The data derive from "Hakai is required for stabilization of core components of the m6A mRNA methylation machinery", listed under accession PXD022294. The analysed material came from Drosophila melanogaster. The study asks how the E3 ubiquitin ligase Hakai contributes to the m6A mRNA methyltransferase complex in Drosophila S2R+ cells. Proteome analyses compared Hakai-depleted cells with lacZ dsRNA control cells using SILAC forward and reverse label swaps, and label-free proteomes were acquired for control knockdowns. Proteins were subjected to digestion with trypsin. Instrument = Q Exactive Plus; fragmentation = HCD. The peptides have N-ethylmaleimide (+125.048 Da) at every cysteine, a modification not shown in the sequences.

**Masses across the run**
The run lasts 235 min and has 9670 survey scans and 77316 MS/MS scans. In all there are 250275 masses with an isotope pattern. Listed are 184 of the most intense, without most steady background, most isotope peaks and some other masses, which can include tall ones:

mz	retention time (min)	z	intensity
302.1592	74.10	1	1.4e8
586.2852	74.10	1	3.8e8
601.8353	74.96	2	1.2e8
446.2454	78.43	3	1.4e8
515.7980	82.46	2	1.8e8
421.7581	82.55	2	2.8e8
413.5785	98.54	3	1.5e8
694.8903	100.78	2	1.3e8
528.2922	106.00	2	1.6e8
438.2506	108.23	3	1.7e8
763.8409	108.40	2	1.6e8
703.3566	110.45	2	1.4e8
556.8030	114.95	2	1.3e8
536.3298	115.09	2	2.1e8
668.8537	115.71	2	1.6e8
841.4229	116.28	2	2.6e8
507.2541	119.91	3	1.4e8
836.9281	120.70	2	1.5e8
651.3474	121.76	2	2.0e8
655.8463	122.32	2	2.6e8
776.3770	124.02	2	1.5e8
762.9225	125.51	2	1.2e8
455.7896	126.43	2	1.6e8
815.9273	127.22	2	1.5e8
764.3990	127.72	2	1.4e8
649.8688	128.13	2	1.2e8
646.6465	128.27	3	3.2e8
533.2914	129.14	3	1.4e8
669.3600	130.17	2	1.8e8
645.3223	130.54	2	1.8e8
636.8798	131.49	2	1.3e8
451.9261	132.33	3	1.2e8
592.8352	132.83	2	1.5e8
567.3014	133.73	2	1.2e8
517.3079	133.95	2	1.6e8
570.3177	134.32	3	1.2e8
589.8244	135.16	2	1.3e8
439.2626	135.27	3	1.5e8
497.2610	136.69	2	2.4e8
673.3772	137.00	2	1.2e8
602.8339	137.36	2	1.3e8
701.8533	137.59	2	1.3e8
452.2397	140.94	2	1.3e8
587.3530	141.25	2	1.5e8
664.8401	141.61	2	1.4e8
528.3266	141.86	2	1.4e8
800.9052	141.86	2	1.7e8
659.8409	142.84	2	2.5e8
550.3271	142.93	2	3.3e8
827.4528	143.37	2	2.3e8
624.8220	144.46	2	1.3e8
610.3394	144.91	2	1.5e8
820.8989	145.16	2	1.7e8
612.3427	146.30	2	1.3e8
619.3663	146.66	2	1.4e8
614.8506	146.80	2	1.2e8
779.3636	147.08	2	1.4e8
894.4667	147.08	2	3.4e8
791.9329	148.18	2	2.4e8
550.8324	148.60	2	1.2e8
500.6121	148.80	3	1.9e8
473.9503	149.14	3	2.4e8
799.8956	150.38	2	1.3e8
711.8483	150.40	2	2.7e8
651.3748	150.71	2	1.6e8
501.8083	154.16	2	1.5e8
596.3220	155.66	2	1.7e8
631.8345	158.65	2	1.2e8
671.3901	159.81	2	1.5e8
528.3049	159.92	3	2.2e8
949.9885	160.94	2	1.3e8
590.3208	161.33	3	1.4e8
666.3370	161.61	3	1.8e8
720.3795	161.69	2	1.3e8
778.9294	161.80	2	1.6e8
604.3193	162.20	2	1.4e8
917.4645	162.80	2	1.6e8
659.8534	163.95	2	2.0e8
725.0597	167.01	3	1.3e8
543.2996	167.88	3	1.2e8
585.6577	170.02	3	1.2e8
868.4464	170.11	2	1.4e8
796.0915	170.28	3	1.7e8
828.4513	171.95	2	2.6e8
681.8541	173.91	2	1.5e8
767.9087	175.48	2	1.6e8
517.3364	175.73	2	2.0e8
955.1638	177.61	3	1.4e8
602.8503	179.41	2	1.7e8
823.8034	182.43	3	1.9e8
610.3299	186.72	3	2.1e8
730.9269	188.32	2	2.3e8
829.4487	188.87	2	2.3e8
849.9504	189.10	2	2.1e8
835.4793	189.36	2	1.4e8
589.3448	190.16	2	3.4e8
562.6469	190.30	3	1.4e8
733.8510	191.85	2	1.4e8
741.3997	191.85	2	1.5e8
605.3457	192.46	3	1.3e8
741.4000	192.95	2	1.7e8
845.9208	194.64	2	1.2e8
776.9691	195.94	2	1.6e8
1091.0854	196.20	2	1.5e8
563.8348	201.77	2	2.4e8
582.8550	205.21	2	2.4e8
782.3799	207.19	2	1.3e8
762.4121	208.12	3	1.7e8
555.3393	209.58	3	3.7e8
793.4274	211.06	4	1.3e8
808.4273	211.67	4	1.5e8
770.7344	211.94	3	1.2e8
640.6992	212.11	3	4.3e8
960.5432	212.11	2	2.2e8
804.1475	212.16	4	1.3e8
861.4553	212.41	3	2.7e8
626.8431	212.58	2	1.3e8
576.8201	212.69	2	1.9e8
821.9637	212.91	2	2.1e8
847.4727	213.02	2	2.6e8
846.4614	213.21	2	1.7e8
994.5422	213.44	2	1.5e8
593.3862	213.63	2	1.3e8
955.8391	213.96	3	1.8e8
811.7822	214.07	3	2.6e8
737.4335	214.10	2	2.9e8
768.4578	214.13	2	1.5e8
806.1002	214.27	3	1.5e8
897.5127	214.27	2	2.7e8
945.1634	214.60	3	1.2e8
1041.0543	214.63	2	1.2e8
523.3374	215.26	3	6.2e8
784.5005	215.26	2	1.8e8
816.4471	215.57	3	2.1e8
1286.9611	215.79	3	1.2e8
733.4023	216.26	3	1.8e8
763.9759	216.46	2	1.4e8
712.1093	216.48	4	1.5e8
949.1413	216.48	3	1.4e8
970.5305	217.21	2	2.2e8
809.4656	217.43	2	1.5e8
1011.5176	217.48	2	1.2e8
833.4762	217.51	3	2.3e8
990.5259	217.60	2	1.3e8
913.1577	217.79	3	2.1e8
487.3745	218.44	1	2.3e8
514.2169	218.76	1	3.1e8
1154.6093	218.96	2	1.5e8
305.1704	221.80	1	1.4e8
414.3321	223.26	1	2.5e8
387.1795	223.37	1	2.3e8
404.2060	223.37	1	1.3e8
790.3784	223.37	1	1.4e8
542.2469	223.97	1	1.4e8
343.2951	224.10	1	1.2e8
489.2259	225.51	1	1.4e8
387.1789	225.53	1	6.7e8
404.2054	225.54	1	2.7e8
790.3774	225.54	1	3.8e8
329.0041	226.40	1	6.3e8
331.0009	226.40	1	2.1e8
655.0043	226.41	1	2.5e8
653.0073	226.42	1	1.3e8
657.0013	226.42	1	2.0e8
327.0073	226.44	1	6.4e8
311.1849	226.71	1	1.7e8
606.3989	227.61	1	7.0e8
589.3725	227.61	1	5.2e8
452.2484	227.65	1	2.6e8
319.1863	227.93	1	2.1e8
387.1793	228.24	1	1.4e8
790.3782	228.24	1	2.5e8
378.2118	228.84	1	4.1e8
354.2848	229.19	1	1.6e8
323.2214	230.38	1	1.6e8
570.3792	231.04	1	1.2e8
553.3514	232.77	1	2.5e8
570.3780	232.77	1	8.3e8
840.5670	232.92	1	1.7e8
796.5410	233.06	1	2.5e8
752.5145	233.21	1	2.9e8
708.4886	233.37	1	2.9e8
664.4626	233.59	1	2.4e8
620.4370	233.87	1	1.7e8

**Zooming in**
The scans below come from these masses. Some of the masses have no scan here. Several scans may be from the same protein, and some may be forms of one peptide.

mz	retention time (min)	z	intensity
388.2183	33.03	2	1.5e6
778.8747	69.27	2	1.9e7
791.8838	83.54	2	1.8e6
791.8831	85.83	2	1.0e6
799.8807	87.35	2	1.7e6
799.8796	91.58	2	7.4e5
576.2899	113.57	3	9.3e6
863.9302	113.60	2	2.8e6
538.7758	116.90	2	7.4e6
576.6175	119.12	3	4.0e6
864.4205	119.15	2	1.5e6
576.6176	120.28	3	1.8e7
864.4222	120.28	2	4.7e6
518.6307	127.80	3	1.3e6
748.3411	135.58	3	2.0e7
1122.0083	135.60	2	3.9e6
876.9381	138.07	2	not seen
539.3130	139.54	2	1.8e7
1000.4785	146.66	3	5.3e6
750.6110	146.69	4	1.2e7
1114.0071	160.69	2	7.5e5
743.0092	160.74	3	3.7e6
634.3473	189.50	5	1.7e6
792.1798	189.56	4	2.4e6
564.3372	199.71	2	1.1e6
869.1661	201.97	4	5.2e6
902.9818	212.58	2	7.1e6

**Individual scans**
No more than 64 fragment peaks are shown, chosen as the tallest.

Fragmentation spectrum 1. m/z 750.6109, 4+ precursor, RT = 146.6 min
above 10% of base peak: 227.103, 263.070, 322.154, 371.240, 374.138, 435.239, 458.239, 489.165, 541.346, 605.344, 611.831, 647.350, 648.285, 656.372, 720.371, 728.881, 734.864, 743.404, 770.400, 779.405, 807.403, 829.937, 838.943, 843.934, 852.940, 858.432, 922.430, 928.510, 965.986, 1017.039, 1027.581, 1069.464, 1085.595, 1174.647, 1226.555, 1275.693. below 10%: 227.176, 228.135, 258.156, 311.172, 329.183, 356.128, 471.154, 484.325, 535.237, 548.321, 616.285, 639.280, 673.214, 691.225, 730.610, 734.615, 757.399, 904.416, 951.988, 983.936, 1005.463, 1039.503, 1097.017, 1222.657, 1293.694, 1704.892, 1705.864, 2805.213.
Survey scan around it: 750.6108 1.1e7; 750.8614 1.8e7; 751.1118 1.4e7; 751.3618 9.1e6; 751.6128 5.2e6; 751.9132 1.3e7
Plausible peptides: {"LLASTDRNTIHAYTFPEM[+15.9949]DSDGILM[+15.9949]R": 0.99}
From: Chromosome transmission fidelity 4 (Ctf4, Q494K2)
Fragment assignments: 227.103 internal-PE | 227.176 b_2 | 258.156 y_2-CH4SO | 263.070 internal-M[+15.9949]D | 311.172 internal-NTI-H2O | 322.154 y_2 | 329.183 internal-NTI | 356.128 internal-PEM[+15.9949]-H2O | 371.240 y_3-CH4SO | 374.138 internal-PEM[+15.9949] | 435.239 y_3 | 484.325 y_4-CH4SO | 489.165 internal-PEM[+15.9949]D | 535.237 y_9++ | 541.346 y_5-CH4SO | 548.321 y_4 | 605.344 y_5 | 611.831 b_11++ | 616.285 y_11-CH4SO++ | 639.280 y_11-H2O++ | 647.350 b_12++ | 648.285 y_11++ | 656.372 y_6-CH4SO | 691.225 internal-PEM[+15.9949]DSD | 720.371 y_6 | 728.881 b_13++ | 734.615 prec-CH4SO++++ | 734.864 prec-CH4SO++++ isotope | 743.404 y_7-CH4SO | 770.400 b_14-H2O++ | 779.405 b_14++ | 807.403 y_7 | 843.934 b_15-H2O++ | 852.940 b_15++ | 858.432 y_8-CH4SO | 904.416 y_8-H2O | 922.430 y_8 | 965.986 b_17++ | 1005.463 y_17-H2O++ | 1039.503 b_18++ | 1069.464 y_9 | 1085.595 b_10 | 1097.017 b_19++ | 1222.657 b_11 | 1226.555 b_22++ | 1293.694 b_12

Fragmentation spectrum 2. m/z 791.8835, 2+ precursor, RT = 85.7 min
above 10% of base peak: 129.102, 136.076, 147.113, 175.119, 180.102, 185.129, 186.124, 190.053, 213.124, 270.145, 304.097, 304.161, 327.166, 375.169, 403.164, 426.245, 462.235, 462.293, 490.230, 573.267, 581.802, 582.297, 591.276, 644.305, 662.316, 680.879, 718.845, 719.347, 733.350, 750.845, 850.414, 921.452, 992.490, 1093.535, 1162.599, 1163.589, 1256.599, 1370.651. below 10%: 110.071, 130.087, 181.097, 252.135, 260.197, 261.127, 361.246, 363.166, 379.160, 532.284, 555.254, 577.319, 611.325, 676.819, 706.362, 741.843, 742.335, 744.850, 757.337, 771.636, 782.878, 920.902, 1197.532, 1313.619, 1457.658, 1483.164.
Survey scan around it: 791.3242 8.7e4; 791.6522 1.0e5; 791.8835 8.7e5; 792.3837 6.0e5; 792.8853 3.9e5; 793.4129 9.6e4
Plausible peptides: {"[+26.0157]-VSGGYTAAGSEDTTIK": 0.85}
From: Chromosome transmission fidelity 4 (Ctf4, Q494K2)
Fragment assignments: 129.102 y_1-H2O | 130.087 y_1-NH3 | 136.076 Y immonium | 147.113 y_1 | 185.129 a_2 | 213.124 b_2 | 252.135 b_3-H2O | 260.197 y_2 | 270.145 b_3 | 327.166 b_4 | 361.246 y_3 | 379.160 internal-GGYT | 462.235 a_5 | 462.293 y_4 | 490.230 b_5 | 573.267 b_6-H2O | 577.319 y_5 | 591.276 b_6 | 644.305 b_7-H2O | 662.316 b_7 | 676.819 y_14-H2O++ | 706.362 y_6 | 733.350 b_8 | 782.878 prec-H2O++ | 850.414 y_8 | 921.452 y_9 | 992.490 y_10 | 1093.535 y_11 | 1256.599 y_12 | 1313.619 y_13 | 1370.651 y_14

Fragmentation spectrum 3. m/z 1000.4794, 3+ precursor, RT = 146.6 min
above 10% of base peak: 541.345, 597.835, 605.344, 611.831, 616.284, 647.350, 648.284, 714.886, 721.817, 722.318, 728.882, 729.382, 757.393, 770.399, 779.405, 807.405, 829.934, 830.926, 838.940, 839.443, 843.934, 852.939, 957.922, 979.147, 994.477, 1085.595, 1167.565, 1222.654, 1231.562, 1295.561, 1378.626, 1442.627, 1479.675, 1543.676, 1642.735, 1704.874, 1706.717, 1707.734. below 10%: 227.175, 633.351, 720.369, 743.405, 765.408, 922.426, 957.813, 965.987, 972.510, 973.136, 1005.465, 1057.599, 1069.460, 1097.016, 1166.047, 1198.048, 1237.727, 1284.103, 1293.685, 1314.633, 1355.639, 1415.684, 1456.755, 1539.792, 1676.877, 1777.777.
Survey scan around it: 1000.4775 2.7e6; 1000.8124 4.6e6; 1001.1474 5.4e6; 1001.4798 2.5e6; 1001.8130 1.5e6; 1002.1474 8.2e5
The same neutral mass as scan 1, in a different charge state and at about the same time. Recurring here: scan 1's b_17++, b_19++, y_5, y_6, y_7, y_8, y_9 and y_11++.
Plausible peptides: {"LLASTDRNTIHAYTFPEM[+15.9949]DSDGILM[+15.9949]R": 0.99}
From: Chromosome transmission fidelity 4 (Ctf4, Q494K2)
Fragment assignments: 227.175 b_2 | 541.345 y_5-CH4SO | 605.344 y_5 | 611.831 b_11++ | 616.284 y_11-CH4SO++ | 647.350 b_12++ | 648.284 y_11++ | 720.369 y_6 | 721.817 y_12++ | 722.318 y_12++ isotope | 728.882 b_13++ | 729.382 b_13++ isotope | 743.405 y_7-CH4SO | 770.399 b_14-H2O++ | 779.405 b_14++ | 807.405 y_7 | 843.934 b_15-H2O++ | 852.939 b_15++ | 922.426 y_8 | 957.922 y_16++ | 965.987 b_17++ | 972.510 b_9 | 979.147 prec-CH4SO+++ | 994.477 prec-H2O+++ | 1005.465 y_17-H2O++ | 1057.599 a_10 | 1069.460 y_9 | 1085.595 b_10 | 1097.016 b_19++ | 1198.048 b_21++ | 1222.654 b_11 | 1231.562 y_11-CH4SO | 1293.685 b_12 | 1295.561 y_11 | 1378.626 y_24-NH3++ | 1442.627 y_12 | 1456.755 b_13 | 1479.675 y_13-CH4SO | 1539.792 b_14-H2O | 1543.676 y_13 | 1642.735 y_14-CH4SO | 1676.877 a_15 | 1704.874 b_15 | 1777.777 y_15

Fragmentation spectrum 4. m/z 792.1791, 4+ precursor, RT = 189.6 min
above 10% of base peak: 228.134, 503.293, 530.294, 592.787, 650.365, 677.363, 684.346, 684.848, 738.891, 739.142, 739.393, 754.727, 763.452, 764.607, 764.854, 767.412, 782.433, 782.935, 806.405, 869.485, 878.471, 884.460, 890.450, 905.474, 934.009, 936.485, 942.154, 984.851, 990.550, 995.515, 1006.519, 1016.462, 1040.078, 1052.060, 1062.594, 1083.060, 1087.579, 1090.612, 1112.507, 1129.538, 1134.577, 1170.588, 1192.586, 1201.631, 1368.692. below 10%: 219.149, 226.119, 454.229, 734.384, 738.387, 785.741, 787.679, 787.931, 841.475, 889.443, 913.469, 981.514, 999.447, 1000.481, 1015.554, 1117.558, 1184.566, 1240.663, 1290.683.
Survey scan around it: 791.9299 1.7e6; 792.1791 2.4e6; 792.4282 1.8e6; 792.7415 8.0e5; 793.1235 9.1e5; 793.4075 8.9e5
Plausible peptides: {"VLKGDTAGNETVLEGHTGPILALDLFAERK at M+1": 0.99}
From: Chromosome transmission fidelity 4 (Ctf4, Q494K2)
Fragment assignments: 503.293 y_4 | 650.365 y_5 | 738.891 y_28++++ | 739.142 y_28++++ isotope | 739.393 y_28++++ 2nd isotope | 763.452 y_6 | 787.679 prec-NH3++++ | 787.931 prec-NH3++++ isotope | 869.485 y_16++ | 878.471 y_7 | 890.450 b_18++ | 934.009 y_17++ | 942.154 y_27+++ | 984.851 y_28+++ | 990.550 y_18++ | 995.515 b_20++ | 1040.078 y_19++ | 1052.060 b_21++ | 1062.594 y_9 | 1087.579 b_22++ | 1090.612 y_20++ | 1201.631 b_24++ | 1240.663 y_23++

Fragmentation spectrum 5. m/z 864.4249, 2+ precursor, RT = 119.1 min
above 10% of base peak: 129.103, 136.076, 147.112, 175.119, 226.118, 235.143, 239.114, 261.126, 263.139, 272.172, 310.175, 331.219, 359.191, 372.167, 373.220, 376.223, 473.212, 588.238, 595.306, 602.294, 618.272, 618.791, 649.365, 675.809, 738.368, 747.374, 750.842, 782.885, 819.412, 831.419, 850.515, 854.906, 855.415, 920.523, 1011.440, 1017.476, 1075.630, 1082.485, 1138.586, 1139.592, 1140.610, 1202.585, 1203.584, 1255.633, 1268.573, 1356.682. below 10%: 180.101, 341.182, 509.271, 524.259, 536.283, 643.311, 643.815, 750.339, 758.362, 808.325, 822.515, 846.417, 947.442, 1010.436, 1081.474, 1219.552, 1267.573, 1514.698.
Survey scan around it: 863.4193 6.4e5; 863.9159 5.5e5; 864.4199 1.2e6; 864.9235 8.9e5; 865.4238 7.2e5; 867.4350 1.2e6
Plausible peptides: {"YAHTN[+0.9840]GYTGLLYTPR": 0.99}
From: Chromosome transmission fidelity 4 (Ctf4, Q494K2)
Fragment assignments: 136.076 Y immonium | 175.119 y_1 | 239.114 internal-HT | 272.172 y_2 | 372.167 b_3 | 373.220 y_3 | 473.212 b_4 | 536.283 y_4 | 588.238 b_5 | 649.365 y_5 | 738.368 y_13-H2O++ | 747.374 y_13++ | 782.885 y_14++ | 808.325 b_7 | 855.415 prec-H2O++ | 920.523 y_8 | 1140.610 y_10 | 1255.633 y_11 | 1356.682 y_12

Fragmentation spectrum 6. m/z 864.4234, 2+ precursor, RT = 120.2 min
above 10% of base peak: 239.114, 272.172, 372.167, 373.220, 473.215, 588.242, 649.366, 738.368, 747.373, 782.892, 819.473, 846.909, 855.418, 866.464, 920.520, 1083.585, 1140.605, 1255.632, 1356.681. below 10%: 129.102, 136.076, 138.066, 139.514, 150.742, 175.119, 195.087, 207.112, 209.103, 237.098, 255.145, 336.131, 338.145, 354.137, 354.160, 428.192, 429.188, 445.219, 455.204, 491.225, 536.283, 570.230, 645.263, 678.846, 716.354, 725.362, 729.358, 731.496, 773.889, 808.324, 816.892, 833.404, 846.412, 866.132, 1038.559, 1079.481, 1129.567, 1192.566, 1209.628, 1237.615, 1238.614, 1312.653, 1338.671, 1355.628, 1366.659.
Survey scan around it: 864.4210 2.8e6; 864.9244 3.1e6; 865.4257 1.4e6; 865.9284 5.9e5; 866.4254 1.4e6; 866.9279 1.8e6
Same precursor as scan 5. Shared peaks include that scan's y_4, y_5, y_8, y_10, y_11, y_12, y_13++ and y_14++.
Plausible peptides: {"YAHTN[+0.9840]GYTGLLYTPR": 0.99}
From: Chromosome transmission fidelity 4 (Ctf4, Q494K2)
Fragment assignments: 136.076 Y immonium | 175.119 y_1 | 207.112 a_2 | 209.103 internal-AH | 239.114 internal-HT | 255.145 y_2-NH3 | 272.172 y_2 | 354.160 b_3-H2O | 372.167 b_3 | 373.220 y_3 | 445.219 a_4 | 455.204 b_4-H2O | 473.215 b_4 | 536.283 y_4 | 570.230 b_5-H2O | 588.242 b_5 | 645.263 b_6 | 649.366 y_5 | 678.846 y_12++ | 738.368 y_13-H2O++ | 747.373 y_13++ | 773.889 y_14-H2O++ | 782.892 y_14++ | 808.324 b_7 | 819.473 y_7 | 855.418 prec-H2O++ | 920.520 y_8 | 1079.481 b_10 | 1083.585 y_9 | 1140.605 y_10 | 1192.566 b_11 | 1237.615 y_11-H2O | 1238.614 y_11-NH3 | 1255.632 y_11 | 1338.671 y_12-H2O | 1355.628 b_12 | 1356.681 y_12

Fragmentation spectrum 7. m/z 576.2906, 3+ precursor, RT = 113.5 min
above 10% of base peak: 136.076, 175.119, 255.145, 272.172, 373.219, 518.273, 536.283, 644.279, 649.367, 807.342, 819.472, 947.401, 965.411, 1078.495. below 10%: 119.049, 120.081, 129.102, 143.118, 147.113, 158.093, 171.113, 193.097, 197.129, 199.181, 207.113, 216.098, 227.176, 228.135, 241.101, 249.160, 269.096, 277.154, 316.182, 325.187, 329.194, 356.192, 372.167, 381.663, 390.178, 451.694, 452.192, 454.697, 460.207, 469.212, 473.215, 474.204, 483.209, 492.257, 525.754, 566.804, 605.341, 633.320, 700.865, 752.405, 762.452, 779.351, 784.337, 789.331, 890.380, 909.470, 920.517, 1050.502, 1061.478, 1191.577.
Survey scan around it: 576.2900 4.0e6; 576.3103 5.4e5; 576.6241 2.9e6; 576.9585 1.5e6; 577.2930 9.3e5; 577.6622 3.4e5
Relative to scan 6, this peptide measures about 0.98 Da lighter. The peaks in common include that scan's b_4, y_1, y_2, y_3, y_4, y_5, y_7 and y_8. Moved by the same mass: that scan's b_6 to 644.279, b_7 to 807.342, b_10 to 1078.495, b_11 to 1191.577.
Plausible peptides: {"YAHTNGYTGLLYTPR": 0.99}
From: Chromosome transmission fidelity 4 (Ctf4, Q494K2)
Fragment assignments: 136.076 Y immonium | 143.118 internal-GL-CO | 158.093 y_1-NH3 | 171.113 internal-GL | 175.119 y_1 | 199.181 internal-LL-CO | 207.113 a_2 | 216.098 internal-TN | 227.176 internal-LL | 249.160 internal-LY-CO | 255.145 y_2-NH3 | 272.172 y_2 | 277.154 internal-LY | 316.182 y_5-H2O++ | 325.187 y_5++ | 356.192 y_3-NH3 | 372.167 b_3 | 373.219 y_3 | 454.697 b_8++ | 473.215 b_4 | 474.204 b_9-H2O++ | 483.209 b_9++ | 518.273 y_4-H2O | 536.283 y_4 | 644.279 b_6 | 649.367 y_5 | 762.452 y_6 | 779.351 a_7 | 789.331 b_7-H2O | 807.342 b_7 | 819.472 y_7 | 890.380 b_8-H2O | 920.517 y_8 | 947.401 b_9-H2O | 965.411 b_9 | 1050.502 a_10 | 1061.478 b_10-NH3 | 1078.495 b_10 | 1191.577 b_11

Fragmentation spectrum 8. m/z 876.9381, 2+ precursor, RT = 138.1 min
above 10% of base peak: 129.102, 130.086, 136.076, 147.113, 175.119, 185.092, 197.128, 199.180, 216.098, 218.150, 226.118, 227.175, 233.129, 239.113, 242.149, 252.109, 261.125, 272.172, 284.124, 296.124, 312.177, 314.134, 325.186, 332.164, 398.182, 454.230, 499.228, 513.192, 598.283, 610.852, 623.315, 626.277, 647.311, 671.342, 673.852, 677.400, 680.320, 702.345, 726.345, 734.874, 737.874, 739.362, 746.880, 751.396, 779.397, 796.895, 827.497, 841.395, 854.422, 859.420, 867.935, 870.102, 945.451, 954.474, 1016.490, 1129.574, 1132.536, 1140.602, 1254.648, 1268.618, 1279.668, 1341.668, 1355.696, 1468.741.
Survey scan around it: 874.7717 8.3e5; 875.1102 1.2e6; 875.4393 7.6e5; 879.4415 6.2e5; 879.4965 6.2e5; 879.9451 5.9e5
Plausible peptides: {"[+26.0157]-YAHTNGYTGLLYTPR": 0.30}
From: Chromosome transmission fidelity 4 (Ctf4, Q494K2), if the peptide is right
Fragment assignments: 136.076 Y immonium | 175.119 y_1 | 233.129 a_2 | 261.125 b_2 | 272.172 y_2 | 398.182 b_3 | 499.228 b_4 | 737.874 y_13-H2O++ | 746.880 y_13++ | 867.935 prec-H2O++ | 1140.602 y_10 | 1254.648 y_11 | 1355.696 y_12

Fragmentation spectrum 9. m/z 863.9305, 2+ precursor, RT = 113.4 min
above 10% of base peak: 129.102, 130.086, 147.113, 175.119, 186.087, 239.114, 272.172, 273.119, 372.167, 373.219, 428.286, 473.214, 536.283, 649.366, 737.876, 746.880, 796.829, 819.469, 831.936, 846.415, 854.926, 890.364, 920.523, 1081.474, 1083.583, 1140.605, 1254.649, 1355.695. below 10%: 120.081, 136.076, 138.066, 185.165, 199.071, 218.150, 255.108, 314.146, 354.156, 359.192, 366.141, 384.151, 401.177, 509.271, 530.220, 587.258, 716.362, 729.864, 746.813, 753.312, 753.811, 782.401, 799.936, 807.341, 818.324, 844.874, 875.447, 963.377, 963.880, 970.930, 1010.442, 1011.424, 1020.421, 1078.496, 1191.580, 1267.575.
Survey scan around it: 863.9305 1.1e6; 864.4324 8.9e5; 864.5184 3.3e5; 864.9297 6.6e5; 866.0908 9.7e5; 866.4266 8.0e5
The same neutral mass as scan 7, in a different charge state and at about the same time. The peaks in common include scan 7's b_11, y_1, y_2, y_3, y_4, y_5, y_7 and y_8.
Plausible peptides: {"YAHTNGYTGLLYTPR": 0.99}
From: Chromosome transmission fidelity 4 (Ctf4, Q494K2)
Fragment assignments: 136.076 Y immonium | 175.119 y_1 | 239.114 internal-HT | 255.108 internal-TNG-H2O | 272.172 y_2 | 273.119 internal-TNG | 354.156 b_3-H2O | 372.167 b_3 | 373.219 y_3 | 473.214 b_4 | 536.283 y_4 | 587.258 b_5 | 649.366 y_5 | 737.876 y_13-H2O++ | 746.880 y_13++ | 782.401 y_14++ | 807.341 b_7 | 819.469 y_7 | 854.926 prec-H2O++ | 920.523 y_8 | 1078.496 b_10 | 1083.583 y_9 | 1140.605 y_10 | 1191.580 b_11 | 1254.649 y_11 | 1355.695 y_12

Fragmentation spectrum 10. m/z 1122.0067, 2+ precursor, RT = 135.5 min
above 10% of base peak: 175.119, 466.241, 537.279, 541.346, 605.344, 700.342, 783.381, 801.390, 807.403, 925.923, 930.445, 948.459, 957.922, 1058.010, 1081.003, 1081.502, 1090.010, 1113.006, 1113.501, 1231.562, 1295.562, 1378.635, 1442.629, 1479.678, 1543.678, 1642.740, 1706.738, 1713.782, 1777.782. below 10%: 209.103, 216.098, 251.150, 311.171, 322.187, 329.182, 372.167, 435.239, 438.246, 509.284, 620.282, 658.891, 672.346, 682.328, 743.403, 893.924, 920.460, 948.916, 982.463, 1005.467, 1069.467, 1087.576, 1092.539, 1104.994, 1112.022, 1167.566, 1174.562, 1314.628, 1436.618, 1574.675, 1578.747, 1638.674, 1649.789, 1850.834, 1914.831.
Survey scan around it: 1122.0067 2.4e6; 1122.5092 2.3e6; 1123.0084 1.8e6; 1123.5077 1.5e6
Compared with scan 1, this peptide measures about 756.42 Da lighter. Recurring here: that scan's y_3, y_5, y_7 and y_9. Shifted by that mass: that scan's b_10 to 329.182 (b_3 here), b_11 to 466.241 (b_4 here), b_12 to 537.279 (b_5 here).
Plausible peptides: {"NTIHAYTFPEM[+15.9949]DSDGILM[+15.9949]R": 0.99}
From: Chromosome transmission fidelity 4 (Ctf4, Q494K2)
Fragment assignments: 175.119 y_1 | 209.103 internal-HA | 216.098 b_2 | 251.150 internal-IH | 311.171 b_3-H2O | 322.187 internal-IHA | 329.182 b_3 | 372.167 internal-HAY | 435.239 y_3 | 438.246 a_4 | 466.241 b_4 | 509.284 a_5 | 537.279 b_5 | 541.346 y_5-CH4SO | 605.344 y_5 | 672.346 a_6 | 682.328 b_6-H2O | 700.342 b_6 | 743.403 y_7-CH4SO | 783.381 b_7-H2O | 801.390 b_7 | 807.403 y_7 | 920.460 a_8 | 925.923 y_16-CH4SO++ | 930.445 b_8-H2O | 948.459 b_8 | 948.916 y_16-H2O++ | 957.922 y_16++ | 1005.467 y_17-H2O++ | 1069.467 y_9 | 1090.010 prec-CH4SO++ | 1113.006 prec-H2O++ | 1113.501 prec-NH3++ | 1174.562 b_10 | 1231.562 y_11-CH4SO | 1295.562 y_11 | 1378.635 y_12-CH4SO | 1436.618 b_12 | 1442.629 y_12 | 1479.678 y_13-CH4SO | 1543.678 y_13 | 1574.675 b_14-CH4SO | 1638.674 b_14 | 1642.740 y_14-CH4SO | 1706.738 y_14 | 1713.782 y_15-CH4SO | 1777.782 y_15 | 1850.834 y_16-CH4SO | 1914.831 y_16

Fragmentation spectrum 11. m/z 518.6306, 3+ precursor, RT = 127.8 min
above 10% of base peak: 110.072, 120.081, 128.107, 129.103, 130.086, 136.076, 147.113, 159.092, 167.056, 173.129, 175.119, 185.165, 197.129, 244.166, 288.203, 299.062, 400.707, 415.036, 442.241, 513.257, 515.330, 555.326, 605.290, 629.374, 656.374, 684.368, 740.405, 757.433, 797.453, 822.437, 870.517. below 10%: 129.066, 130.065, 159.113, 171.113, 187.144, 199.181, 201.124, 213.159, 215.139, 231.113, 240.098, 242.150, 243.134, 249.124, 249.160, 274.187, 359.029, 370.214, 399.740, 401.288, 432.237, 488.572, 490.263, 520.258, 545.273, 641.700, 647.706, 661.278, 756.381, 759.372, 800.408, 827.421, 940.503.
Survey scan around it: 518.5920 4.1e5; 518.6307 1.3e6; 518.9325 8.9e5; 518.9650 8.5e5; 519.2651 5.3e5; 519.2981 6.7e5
Plausible peptides: {"RVGELELQNNLLR": 0.99}
From: Uncharacterized protein, isoform F (Dmel\CG42354, M9PHV4)
Fragment assignments: 175.119 y_1 | 288.203 y_2 | 401.288 y_3 | 442.241 b_4 | 515.330 y_4 | 555.326 b_5 | 629.374 y_5 | 656.374 a_6 | 684.368 b_6 | 740.405 y_6-NH3 | 757.433 y_6 | 797.453 b_7 | 870.517 y_7

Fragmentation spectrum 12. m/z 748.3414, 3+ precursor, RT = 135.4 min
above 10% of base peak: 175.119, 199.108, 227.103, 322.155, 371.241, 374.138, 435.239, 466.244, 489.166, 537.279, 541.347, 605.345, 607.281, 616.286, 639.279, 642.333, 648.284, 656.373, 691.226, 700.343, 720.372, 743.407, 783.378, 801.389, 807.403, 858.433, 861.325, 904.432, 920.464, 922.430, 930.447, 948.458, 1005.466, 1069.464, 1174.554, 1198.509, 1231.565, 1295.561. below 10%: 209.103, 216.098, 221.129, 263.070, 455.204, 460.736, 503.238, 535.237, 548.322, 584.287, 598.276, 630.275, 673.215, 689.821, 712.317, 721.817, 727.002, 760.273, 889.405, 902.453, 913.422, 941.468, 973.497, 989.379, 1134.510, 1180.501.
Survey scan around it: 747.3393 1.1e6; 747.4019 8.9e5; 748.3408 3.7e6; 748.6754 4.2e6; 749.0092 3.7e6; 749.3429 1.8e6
Same neutral mass as scan 10, at another charge and at about the same time. The peaks in common include scan 10's b_8, b_10, y_1, y_3, y_5, y_7, y_9 and y_11.
Plausible peptides: {"NTIHAYTFPEM[+15.9949]DSDGILM[+15.9949]R": 0.99}
From: Chromosome transmission fidelity 4 (Ctf4, Q494K2)
Fragment assignments: 175.119 y_1 | 199.108 internal-PE-CO | 209.103 internal-HA | 216.098 b_2 | 227.103 internal-PE | 263.070 internal-M[+15.9949]D | 322.155 y_2 | 371.241 y_3-CH4SO | 374.138 internal-PEM[+15.9949] | 435.239 y_3 | 466.244 b_4 | 489.166 internal-PEM[+15.9949]D | 503.238 y_9-CH4SO++ | 535.237 y_9++ | 537.279 b_5 | 541.347 y_5-CH4SO | 548.322 y_4 | 605.345 y_5 | 616.286 y_11-CH4SO++ | 639.279 y_11-H2O++ | 648.284 y_11++ | 656.373 y_6-CH4SO | 689.821 y_12-CH4SO++ | 691.226 internal-PEM[+15.9949]DSD | 700.343 b_6 | 720.372 y_6 | 721.817 y_12++ | 743.407 y_7-CH4SO | 783.378 b_7-H2O | 801.389 b_7 | 807.403 y_7 | 858.433 y_8-CH4SO | 920.464 a_8 | 922.430 y_8 | 930.447 b_8-H2O | 948.458 b_8 | 1005.466 y_17-H2O++ | 1069.464 y_9 | 1134.510 y_10-CH4SO | 1174.554 b_10 | 1180.501 y_10-H2O | 1198.509 y_10 | 1231.565 y_11-CH4SO | 1295.561 y_11

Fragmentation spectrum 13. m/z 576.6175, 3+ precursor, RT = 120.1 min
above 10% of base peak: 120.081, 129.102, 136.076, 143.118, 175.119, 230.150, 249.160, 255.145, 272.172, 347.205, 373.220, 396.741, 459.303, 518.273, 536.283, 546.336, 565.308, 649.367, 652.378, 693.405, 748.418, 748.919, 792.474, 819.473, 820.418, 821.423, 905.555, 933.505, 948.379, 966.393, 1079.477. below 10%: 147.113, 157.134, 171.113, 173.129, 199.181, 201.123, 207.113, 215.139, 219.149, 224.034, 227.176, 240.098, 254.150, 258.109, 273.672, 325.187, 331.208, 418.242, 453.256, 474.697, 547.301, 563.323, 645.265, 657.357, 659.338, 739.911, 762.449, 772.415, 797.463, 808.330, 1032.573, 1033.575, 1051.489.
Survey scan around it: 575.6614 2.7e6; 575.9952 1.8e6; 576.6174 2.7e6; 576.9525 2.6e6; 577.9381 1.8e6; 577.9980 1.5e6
Same neutral mass as scan 6, at another charge and at about the same time. Recurring here: that scan's b_7, b_10, y_1, y_2, y_3, y_4, y_5 and y_7.
Plausible peptides: {"YAHTN[+0.9840]GYTGLLYTPR": 0.90}
From: Chromosome transmission fidelity 4 (Ctf4, Q494K2)
Fragment assignments: 136.076 Y immonium | 175.119 y_1 | 207.113 a_2 | 255.145 y_2-NH3 | 272.172 y_2 | 325.187 y_5++ | 373.220 y_3 | 474.697 b_9-H2O++ | 518.273 y_4-H2O | 536.283 y_4 | 645.265 b_6 | 649.367 y_5 | 762.449 y_6 | 808.330 b_7 | 819.473 y_7 | 948.379 b_9-H2O | 966.393 b_9 | 1051.489 a_10 | 1079.477 b_10

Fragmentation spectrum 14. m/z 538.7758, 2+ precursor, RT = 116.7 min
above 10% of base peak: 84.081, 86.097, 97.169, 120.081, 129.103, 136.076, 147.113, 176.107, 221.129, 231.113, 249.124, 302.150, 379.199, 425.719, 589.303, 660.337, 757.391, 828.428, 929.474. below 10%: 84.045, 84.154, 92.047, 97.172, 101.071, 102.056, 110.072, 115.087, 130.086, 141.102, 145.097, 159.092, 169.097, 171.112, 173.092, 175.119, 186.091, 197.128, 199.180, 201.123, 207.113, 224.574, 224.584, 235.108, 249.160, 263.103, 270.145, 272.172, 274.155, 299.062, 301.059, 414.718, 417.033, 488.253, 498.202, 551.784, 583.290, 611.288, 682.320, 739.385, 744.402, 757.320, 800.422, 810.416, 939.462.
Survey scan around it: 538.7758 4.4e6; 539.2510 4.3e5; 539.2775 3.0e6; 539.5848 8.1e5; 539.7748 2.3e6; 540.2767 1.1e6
Plausible peptides: {"FTAPATCLK": 0.99}
From: Chromosome transmission fidelity 4 (Ctf4, Q494K2)
Fragment assignments: 84.081 K-NH3 immonium | 86.097 L/I immonium | 120.081 F immonium | 129.103 y_1-H2O | 130.086 y_1-NH3 | 141.102 internal-AP-CO | 145.097 internal-TA-CO | 147.113 y_1 | 169.097 internal-AP | 173.092 internal-TA | 221.129 a_2 | 231.113 b_2-H2O | 249.124 b_2 | 270.145 internal-TAP | 302.150 b_3-H2O | 379.199 y_6++ | 414.718 y_7++ | 488.253 b_5 | 498.202 internal-PATC | 589.303 b_6 | 611.288 internal-PATCL | 660.337 y_5 | 739.385 y_6-H2O | 757.391 y_6 | 810.416 y_7-H2O | 828.428 y_7 | 929.474 y_8

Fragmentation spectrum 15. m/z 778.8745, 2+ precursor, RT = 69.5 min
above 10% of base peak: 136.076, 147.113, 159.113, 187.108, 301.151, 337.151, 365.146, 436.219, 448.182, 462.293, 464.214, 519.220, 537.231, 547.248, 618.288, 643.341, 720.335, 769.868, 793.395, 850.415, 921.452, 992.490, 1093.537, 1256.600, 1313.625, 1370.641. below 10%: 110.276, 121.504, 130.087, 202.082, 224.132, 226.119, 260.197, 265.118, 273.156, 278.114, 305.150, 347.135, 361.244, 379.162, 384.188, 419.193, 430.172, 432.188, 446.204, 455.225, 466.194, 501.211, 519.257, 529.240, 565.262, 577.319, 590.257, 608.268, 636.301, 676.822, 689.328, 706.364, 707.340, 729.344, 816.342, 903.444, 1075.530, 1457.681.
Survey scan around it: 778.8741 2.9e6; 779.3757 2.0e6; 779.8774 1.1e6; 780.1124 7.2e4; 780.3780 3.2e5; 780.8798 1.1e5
Relative to scan 2, this peptide measures about 26.02 Da lighter. Shared peaks include that scan's y_6, y_8, y_9, y_10, y_11, y_12, y_13 and y_14. Shifted by that mass: that scan's b_2 to 187.108, b_4 to 301.151, b_5 to 464.214, b_6 to 565.262, b_7 to 636.301.
Plausible peptides: {"VSGGYTAAGSEDTTIK": 0.99}
From: Chromosome transmission fidelity 4 (Ctf4, Q494K2)
Fragment assignments: 130.087 y_1-NH3 | 136.076 Y immonium | 147.113 y_1 | 159.113 a_2 | 187.108 b_2 | 202.082 internal-SGG | 226.119 b_3-H2O | 260.197 y_2 | 265.118 internal-YT | 273.156 a_4 | 278.114 internal-GGY | 301.151 b_4 | 361.244 y_3 | 365.146 internal-SGGY | 379.162 internal-GGYT | 436.219 a_5 | 446.204 b_5-H2O | 462.293 y_4 | 464.214 b_5 | 547.248 b_6-H2O | 565.262 b_6 | 577.319 y_5 | 618.288 b_7-H2O | 636.301 b_7 | 676.822 y_14-H2O++ | 689.328 b_8-H2O | 706.364 y_6 | 707.340 b_8 | 720.335 y_15-H2O++ | 729.344 y_15++ | 769.868 prec-H2O++ | 793.395 y_7 | 850.415 y_8 | 903.444 y_9-H2O | 921.452 y_9 | 992.490 y_10 | 1075.530 y_11-H2O | 1093.537 y_11 | 1256.600 y_12 | 1313.625 y_13 | 1370.641 y_14 | 1457.681 y_15

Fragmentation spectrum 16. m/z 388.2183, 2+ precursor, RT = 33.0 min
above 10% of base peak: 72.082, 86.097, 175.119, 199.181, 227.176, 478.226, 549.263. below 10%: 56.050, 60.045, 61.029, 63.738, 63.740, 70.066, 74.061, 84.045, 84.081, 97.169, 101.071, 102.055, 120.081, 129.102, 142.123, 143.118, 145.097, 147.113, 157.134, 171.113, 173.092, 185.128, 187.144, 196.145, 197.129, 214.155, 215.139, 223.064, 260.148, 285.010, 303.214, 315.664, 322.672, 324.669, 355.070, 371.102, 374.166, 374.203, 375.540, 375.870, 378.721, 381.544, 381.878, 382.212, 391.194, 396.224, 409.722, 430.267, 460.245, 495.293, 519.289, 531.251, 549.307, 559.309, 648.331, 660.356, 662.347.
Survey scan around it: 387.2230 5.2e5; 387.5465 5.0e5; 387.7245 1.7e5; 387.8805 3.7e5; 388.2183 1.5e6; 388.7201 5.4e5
Plausible peptides: {"LLASTDR": 0.80}
From: Chromosome transmission fidelity 4 (Ctf4, Q494K2), if the peptide is right
Fragment assignments: 60.045 S immonium | 74.061 T immonium | 86.097 L/I immonium | 157.134 internal-LA-CO | 175.119 y_1 | 185.128 internal-LA | 199.181 a_2 | 227.176 b_2 | 322.672 y_6-H2O++ | 374.166 y_3-NH3 | 391.194 y_3 | 478.226 y_4 | 531.251 y_5-H2O | 549.263 y_5 | 662.347 y_6

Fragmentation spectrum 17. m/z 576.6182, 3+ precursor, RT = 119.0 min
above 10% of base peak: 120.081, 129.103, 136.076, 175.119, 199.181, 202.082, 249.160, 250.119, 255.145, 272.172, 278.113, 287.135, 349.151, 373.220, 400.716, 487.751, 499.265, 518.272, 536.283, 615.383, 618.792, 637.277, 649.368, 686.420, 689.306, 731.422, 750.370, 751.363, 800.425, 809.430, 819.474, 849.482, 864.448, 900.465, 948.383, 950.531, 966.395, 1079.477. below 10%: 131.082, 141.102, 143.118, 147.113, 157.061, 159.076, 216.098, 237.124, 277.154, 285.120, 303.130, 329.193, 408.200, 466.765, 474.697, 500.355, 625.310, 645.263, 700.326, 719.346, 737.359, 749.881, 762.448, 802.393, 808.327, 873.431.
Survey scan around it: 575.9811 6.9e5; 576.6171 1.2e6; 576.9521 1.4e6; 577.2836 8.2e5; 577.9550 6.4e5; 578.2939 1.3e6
Same neutral mass as scan 6, in a different charge state. Shared peaks include that scan's b_7, b_10, y_1, y_2, y_3, y_4, y_5 and y_7.
Plausible peptides: {"YAHTN[+0.9840]GYTGLLYTPR": 0.90}
From: Chromosome transmission fidelity 4 (Ctf4, Q494K2)
Fragment assignments: 131.082 internal-TG-CO | 136.076 Y immonium | 159.076 internal-TG | 175.119 y_1 | 249.160 internal-LY-CO | 255.145 y_2-NH3 | 272.172 y_2 | 277.154 internal-LY | 373.220 y_3 | 474.697 b_9-H2O++ | 518.272 y_4-H2O | 536.283 y_4 | 645.263 b_6 | 649.368 y_5 | 762.448 y_6 | 808.327 b_7 | 819.474 y_7 | 948.383 b_9-H2O | 966.395 b_9 | 1079.477 b_10

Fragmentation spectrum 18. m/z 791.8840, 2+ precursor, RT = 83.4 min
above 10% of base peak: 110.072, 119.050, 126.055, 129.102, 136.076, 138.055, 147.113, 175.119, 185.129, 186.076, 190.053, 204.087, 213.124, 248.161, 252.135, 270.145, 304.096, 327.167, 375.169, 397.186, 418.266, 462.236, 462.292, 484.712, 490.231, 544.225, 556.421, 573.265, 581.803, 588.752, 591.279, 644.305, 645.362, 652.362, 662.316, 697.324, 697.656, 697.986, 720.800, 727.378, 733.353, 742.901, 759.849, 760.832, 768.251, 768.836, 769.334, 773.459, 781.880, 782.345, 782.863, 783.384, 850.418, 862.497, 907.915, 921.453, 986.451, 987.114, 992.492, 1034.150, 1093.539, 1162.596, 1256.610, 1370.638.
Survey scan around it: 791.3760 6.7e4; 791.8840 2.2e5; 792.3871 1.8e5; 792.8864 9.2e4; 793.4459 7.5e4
The same precursor as scan 2, but 2 min earlier. Recurring here: scan 2's y_1, y_4, y_8, y_9, y_10, y_11, y_12 and y_14.
Plausible peptides: {"[+26.0157]-VSGGYTAAGSEDTTIK": 0.85}
From: Chromosome transmission fidelity 4 (Ctf4, Q494K2)
Fragment assignments: 129.102 y_1-H2O | 136.076 Y immonium | 147.113 y_1 | 185.129 a_2 | 213.124 b_2 | 252.135 b_3-H2O | 270.145 b_3 | 327.167 b_4 | 462.236 a_5 | 462.292 y_4 | 490.231 b_5 | 573.265 b_6-H2O | 591.279 b_6 | 644.305 b_7-H2O | 662.316 b_7 | 733.353 b_8 | 850.418 y_8 | 921.453 y_9 | 992.492 y_10 | 1093.539 y_11 | 1256.610 y_12 | 1370.638 y_14

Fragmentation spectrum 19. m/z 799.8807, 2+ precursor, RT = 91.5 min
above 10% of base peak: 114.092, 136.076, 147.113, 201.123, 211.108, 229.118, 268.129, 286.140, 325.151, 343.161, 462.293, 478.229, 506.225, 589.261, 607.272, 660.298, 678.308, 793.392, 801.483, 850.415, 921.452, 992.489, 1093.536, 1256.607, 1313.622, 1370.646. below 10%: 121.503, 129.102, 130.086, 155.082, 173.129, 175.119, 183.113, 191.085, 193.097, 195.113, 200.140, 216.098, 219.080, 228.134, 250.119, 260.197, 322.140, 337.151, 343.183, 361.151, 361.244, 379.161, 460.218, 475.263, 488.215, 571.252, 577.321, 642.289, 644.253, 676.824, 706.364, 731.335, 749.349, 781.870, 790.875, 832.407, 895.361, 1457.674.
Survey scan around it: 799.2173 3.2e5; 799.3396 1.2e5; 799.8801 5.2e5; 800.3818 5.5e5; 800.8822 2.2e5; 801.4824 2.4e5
Against scan 15, the neutral mass is about 42.01 Da heavier. The peaks in common include scan 15's y_8, y_9, y_10, y_11, y_12, y_13, y_14 and y_15. Shifted by that mass: that scan's b_2 to 229.118, b_4 to 343.161, b_5 to 506.225, b_6 to 607.272, b_7 to 678.308.
Plausible peptides: {"[+42.0106]-VSGGYTAAGSEDTTIK": 0.80}
From: Chromosome transmission fidelity 4 (Ctf4, Q494K2), if the peptide is right
Fragment assignments: 114.092 a_1 | 129.102 y_1-H2O | 130.086 y_1-NH3 | 136.076 Y immonium | 147.113 y_1 | 201.123 a_2 | 211.108 b_2-H2O | 216.098 internal-AGS | 229.118 b_2 | 260.197 y_2 | 268.129 b_3-H2O | 286.140 b_3 | 322.140 internal-GYT | 325.151 b_4-H2O | 343.161 b_4 | 361.244 y_3 | 379.161 internal-GGYT | 462.293 y_4 | 478.229 a_5 | 488.215 b_5-H2O | 506.225 b_5 | 577.321 y_5 | 589.261 b_6-H2O | 607.272 b_6 | 660.298 b_7-H2O | 676.824 y_14-H2O++ | 678.308 b_7 | 706.364 y_6 | 731.335 b_8-H2O | 749.349 b_8 | 790.875 prec-H2O++ | 793.392 y_7 | 832.407 y_8-H2O | 850.415 y_8 | 921.452 y_9 | 992.489 y_10 | 1093.536 y_11 | 1256.607 y_12 | 1313.622 y_13 | 1370.646 y_14 | 1457.674 y_15

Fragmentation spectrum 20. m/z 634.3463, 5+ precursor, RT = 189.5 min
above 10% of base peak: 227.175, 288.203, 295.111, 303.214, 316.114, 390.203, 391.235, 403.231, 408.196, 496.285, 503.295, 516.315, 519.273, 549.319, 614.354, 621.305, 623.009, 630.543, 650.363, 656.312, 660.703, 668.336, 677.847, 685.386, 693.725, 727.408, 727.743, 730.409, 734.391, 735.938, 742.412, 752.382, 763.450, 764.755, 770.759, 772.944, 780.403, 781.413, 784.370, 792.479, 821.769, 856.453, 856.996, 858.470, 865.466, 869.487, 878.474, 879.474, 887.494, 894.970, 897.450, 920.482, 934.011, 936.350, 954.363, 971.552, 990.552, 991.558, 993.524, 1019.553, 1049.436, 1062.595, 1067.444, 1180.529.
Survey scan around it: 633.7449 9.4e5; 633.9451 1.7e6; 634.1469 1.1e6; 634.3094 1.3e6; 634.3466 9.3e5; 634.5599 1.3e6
Plausible peptides: {"VLKGDTAGNETVLEGHTGPILALDLFAERK at M+3": 0.99}
From: Chromosome transmission fidelity 4 (Ctf4, Q494K2)
Fragment assignments: 303.214 y_2 | 496.285 y_8++ | 503.295 y_4 | 614.354 b_6 | 623.009 y_17+++ | 650.363 y_5 | 660.703 y_18+++ | 685.386 b_7 | 693.725 y_19+++ | 727.408 y_20+++ | 727.743 y_20+++ isotope | 742.412 b_8 | 763.450 y_6 | 856.453 b_9 | 869.487 y_16++ | 878.474 y_7 | 879.474 y_7 isotope | 934.011 y_17++ | 990.552 y_18++ | 991.558 y_8 | 1062.595 y_9

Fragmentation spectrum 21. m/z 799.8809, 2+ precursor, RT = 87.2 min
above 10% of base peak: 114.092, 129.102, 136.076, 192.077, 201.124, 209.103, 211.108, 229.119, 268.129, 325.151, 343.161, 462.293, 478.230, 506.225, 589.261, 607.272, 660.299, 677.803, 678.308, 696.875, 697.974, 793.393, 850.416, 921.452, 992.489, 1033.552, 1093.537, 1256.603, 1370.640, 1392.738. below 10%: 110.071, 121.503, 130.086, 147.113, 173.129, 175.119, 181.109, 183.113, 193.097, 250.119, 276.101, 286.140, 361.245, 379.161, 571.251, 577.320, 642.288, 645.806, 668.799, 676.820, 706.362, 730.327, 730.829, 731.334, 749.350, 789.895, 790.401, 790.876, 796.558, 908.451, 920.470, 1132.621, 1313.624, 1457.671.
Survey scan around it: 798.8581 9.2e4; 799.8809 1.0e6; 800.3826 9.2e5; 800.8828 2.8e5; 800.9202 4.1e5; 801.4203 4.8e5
Against scan 15, this peptide measures about 42.01 Da heavier. Recurring here: scan 15's y_8, y_9, y_10, y_11, y_12, y_13, y_14 and y_15. Shifted by that mass: scan 15's b_2 to 229.119, b_4 to 343.161, b_5 to 506.225, b_6 to 607.272, b_7 to 678.308.
Plausible peptides: {"[+42.0106]-VSGGYTAAGSEDTTIK": 0.85}
From: Chromosome transmission fidelity 4 (Ctf4, Q494K2)
Fragment assignments: 114.092 a_1 | 129.102 y_1-H2O | 130.086 y_1-NH3 | 136.076 Y immonium | 147.113 y_1 | 201.124 a_2 | 211.108 b_2-H2O | 229.119 b_2 | 268.129 b_3-H2O | 286.140 b_3 | 325.151 b_4-H2O | 343.161 b_4 | 361.245 y_3 | 379.161 internal-GGYT | 462.293 y_4 | 478.230 a_5 | 506.225 b_5 | 577.320 y_5 | 589.261 b_6-H2O | 607.272 b_6 | 660.299 b_7-H2O | 676.820 y_14-H2O++ | 678.308 b_7 | 706.362 y_6 | 731.334 b_8-H2O | 749.350 b_8 | 790.876 prec-H2O++ | 793.393 y_7 | 850.416 y_8 | 921.452 y_9 | 992.489 y_10 | 1093.537 y_11 | 1256.603 y_12 | 1313.624 y_13 | 1370.640 y_14 | 1457.671 y_15

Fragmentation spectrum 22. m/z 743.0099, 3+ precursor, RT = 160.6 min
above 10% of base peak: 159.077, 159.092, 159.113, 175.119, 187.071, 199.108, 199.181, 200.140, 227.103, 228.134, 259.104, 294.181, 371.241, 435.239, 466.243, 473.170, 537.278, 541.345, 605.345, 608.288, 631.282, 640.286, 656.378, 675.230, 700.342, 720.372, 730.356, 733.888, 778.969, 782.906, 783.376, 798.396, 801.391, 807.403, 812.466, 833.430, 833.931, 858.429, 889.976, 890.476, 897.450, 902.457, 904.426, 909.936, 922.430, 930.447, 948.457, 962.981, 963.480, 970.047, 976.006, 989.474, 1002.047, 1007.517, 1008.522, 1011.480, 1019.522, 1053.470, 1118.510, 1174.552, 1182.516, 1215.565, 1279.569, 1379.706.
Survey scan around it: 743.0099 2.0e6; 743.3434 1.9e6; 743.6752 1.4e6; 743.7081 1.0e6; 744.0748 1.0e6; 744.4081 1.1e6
Against scan 10, this peptide measures about 15.99 Da lighter. The peaks in common include scan 10's b_6, b_7, b_8, b_10, y_1, y_3, y_5 and y_7. Shifted by that mass: that scan's y_9 to 1053.470, y_11 to 1279.569.
Plausible peptides: {"NTIHAYTFPEMDSDGILM[+15.9949]R": 0.99}
From: Chromosome transmission fidelity 4 (Ctf4, Q494K2)
Fragment assignments: 175.119 y_1 | 199.108 internal-PE-CO | 227.103 internal-PE | 371.241 y_3-CH4SO | 435.239 y_3 | 466.243 b_4 | 473.170 internal-PEMD | 537.278 b_5 | 541.345 y_5-CH4SO | 605.345 y_5 | 608.288 y_11-CH4SO++ | 631.282 y_11-H2O++ | 640.286 y_11++ | 675.230 internal-PEMDSD | 700.342 b_6 | 720.372 y_6 | 783.376 b_7-H2O | 801.391 b_7 | 807.403 y_7 | 858.429 y_8-CH4SO | 904.426 y_8-H2O | 922.430 y_8 | 930.447 b_8-H2O | 948.457 b_8 | 989.474 y_9-CH4SO | 1053.470 y_9 | 1118.510 y_10-CH4SO | 1174.552 b_10 | 1182.516 y_10 | 1215.565 y_11-CH4SO | 1279.569 y_11

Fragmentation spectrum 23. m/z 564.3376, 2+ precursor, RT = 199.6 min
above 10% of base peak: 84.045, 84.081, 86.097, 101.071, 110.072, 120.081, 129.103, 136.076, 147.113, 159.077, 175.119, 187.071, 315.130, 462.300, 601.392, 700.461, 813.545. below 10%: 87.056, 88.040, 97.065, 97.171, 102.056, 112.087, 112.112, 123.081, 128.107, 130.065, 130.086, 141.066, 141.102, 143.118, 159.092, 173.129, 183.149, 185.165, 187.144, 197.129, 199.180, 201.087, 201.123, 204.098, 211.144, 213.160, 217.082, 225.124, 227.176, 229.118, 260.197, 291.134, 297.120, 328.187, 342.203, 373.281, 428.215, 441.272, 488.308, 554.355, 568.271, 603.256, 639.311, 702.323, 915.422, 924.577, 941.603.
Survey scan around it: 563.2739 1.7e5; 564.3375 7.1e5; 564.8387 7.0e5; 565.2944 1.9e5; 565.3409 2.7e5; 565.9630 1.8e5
Plausible peptides: {"DAQIVLDLLK": 0.99}
From: FI17866p1 (GEFmeso, A1ZBA1)
Fragment assignments: 84.045 Q-NH3 immonium | 84.081 K-NH3 immonium | 86.097 L/I immonium | 88.040 a_1 | 101.071 Q immonium | 129.103 y_1-H2O | 130.086 y_1-NH3 | 147.113 y_1 | 159.077 a_2 | 185.165 internal-IV-CO | 187.071 b_2 | 199.180 internal-LL-CO | 201.123 internal-LD-CO | 213.160 internal-IV | 227.176 internal-LL | 229.118 internal-LD | 260.197 y_2 | 297.120 b_3-H2O | 315.130 b_3 | 328.187 internal-VLD | 342.203 internal-LDL | 373.281 y_3 | 428.215 b_4 | 441.272 internal-IVLD | 462.300 y_8-H2O++ | 488.308 y_4 | 601.392 y_5 | 700.461 y_6 | 813.545 y_7 | 924.577 y_8-NH3 | 941.603 y_8

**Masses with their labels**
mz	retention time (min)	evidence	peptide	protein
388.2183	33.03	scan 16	LLASTDR (uncertain)	Ctf4, if the peptide is right
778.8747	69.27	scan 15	VSGGYTAAGSEDTTIK	Ctf4
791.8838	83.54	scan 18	[+26.0157]-VSGGYTAAGSEDTTIK	Ctf4
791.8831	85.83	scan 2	[+26.0157]-VSGGYTAAGSEDTTIK	Ctf4
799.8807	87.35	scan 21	[+42.0106]-VSGGYTAAGSEDTTIK	Ctf4
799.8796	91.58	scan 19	[+42.0106]-VSGGYTAAGSEDTTIK (uncertain)	Ctf4, if the peptide is right
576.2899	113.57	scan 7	YAHTNGYTGLLYTPR	Ctf4
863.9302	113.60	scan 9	YAHTNGYTGLLYTPR	Ctf4
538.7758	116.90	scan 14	FTAPATCLK	Ctf4
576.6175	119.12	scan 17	YAHTN[+0.9840]GYTGLLYTPR	Ctf4
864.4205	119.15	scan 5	YAHTN[+0.9840]GYTGLLYTPR	Ctf4
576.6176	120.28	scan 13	YAHTN[+0.9840]GYTGLLYTPR	Ctf4
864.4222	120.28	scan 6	YAHTN[+0.9840]GYTGLLYTPR	Ctf4
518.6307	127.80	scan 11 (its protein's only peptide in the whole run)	RVGELELQNNLLR	Uncharacterized protein, isoform F (M9PHV4) (rests on one peptide)
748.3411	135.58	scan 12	NTIHAYTFPEM[+15.9949]DSDGILM[+15.9949]R	Ctf4
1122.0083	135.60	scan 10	NTIHAYTFPEM[+15.9949]DSDGILM[+15.9949]R	Ctf4
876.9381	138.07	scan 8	[+26.0157]-YAHTNGYTGLLYTPR (only a guess)	Ctf4, if the peptide is right
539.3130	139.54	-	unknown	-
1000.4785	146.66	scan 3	LLASTDRNTIHAYTFPEM[+15.9949]DSDGILM[+15.9949]R	Ctf4
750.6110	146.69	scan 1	LLASTDRNTIHAYTFPEM[+15.9949]DSDGILM[+15.9949]R	Ctf4
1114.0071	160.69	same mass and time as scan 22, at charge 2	NTIHAYTFPEMDSDGILM[+15.9949]R	Ctf4
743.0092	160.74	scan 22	NTIHAYTFPEMDSDGILM[+15.9949]R	Ctf4
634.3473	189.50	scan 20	VLKGDTAGNETVLEGHTGPILALDLFAERK at M+3	Ctf4
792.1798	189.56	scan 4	VLKGDTAGNETVLEGHTGPILALDLFAERK at M+1	Ctf4
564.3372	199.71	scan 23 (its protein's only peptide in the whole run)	DAQIVLDLLK	GEFmeso (rests on one peptide)
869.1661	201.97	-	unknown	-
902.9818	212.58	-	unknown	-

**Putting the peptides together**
- Scans 1, 2, 3, 4, 5, 6, 7, 9, 10, 12, 13, 14, 15, 17, 18, 20, 21 and 22: 6 peptides of Chromosome transmission fidelity 4 (Ctf4, Q494K2). These scans cover residues 10-24 and 67-147 of its 895 residues. Scans 8, 16 and 19 may belong here too.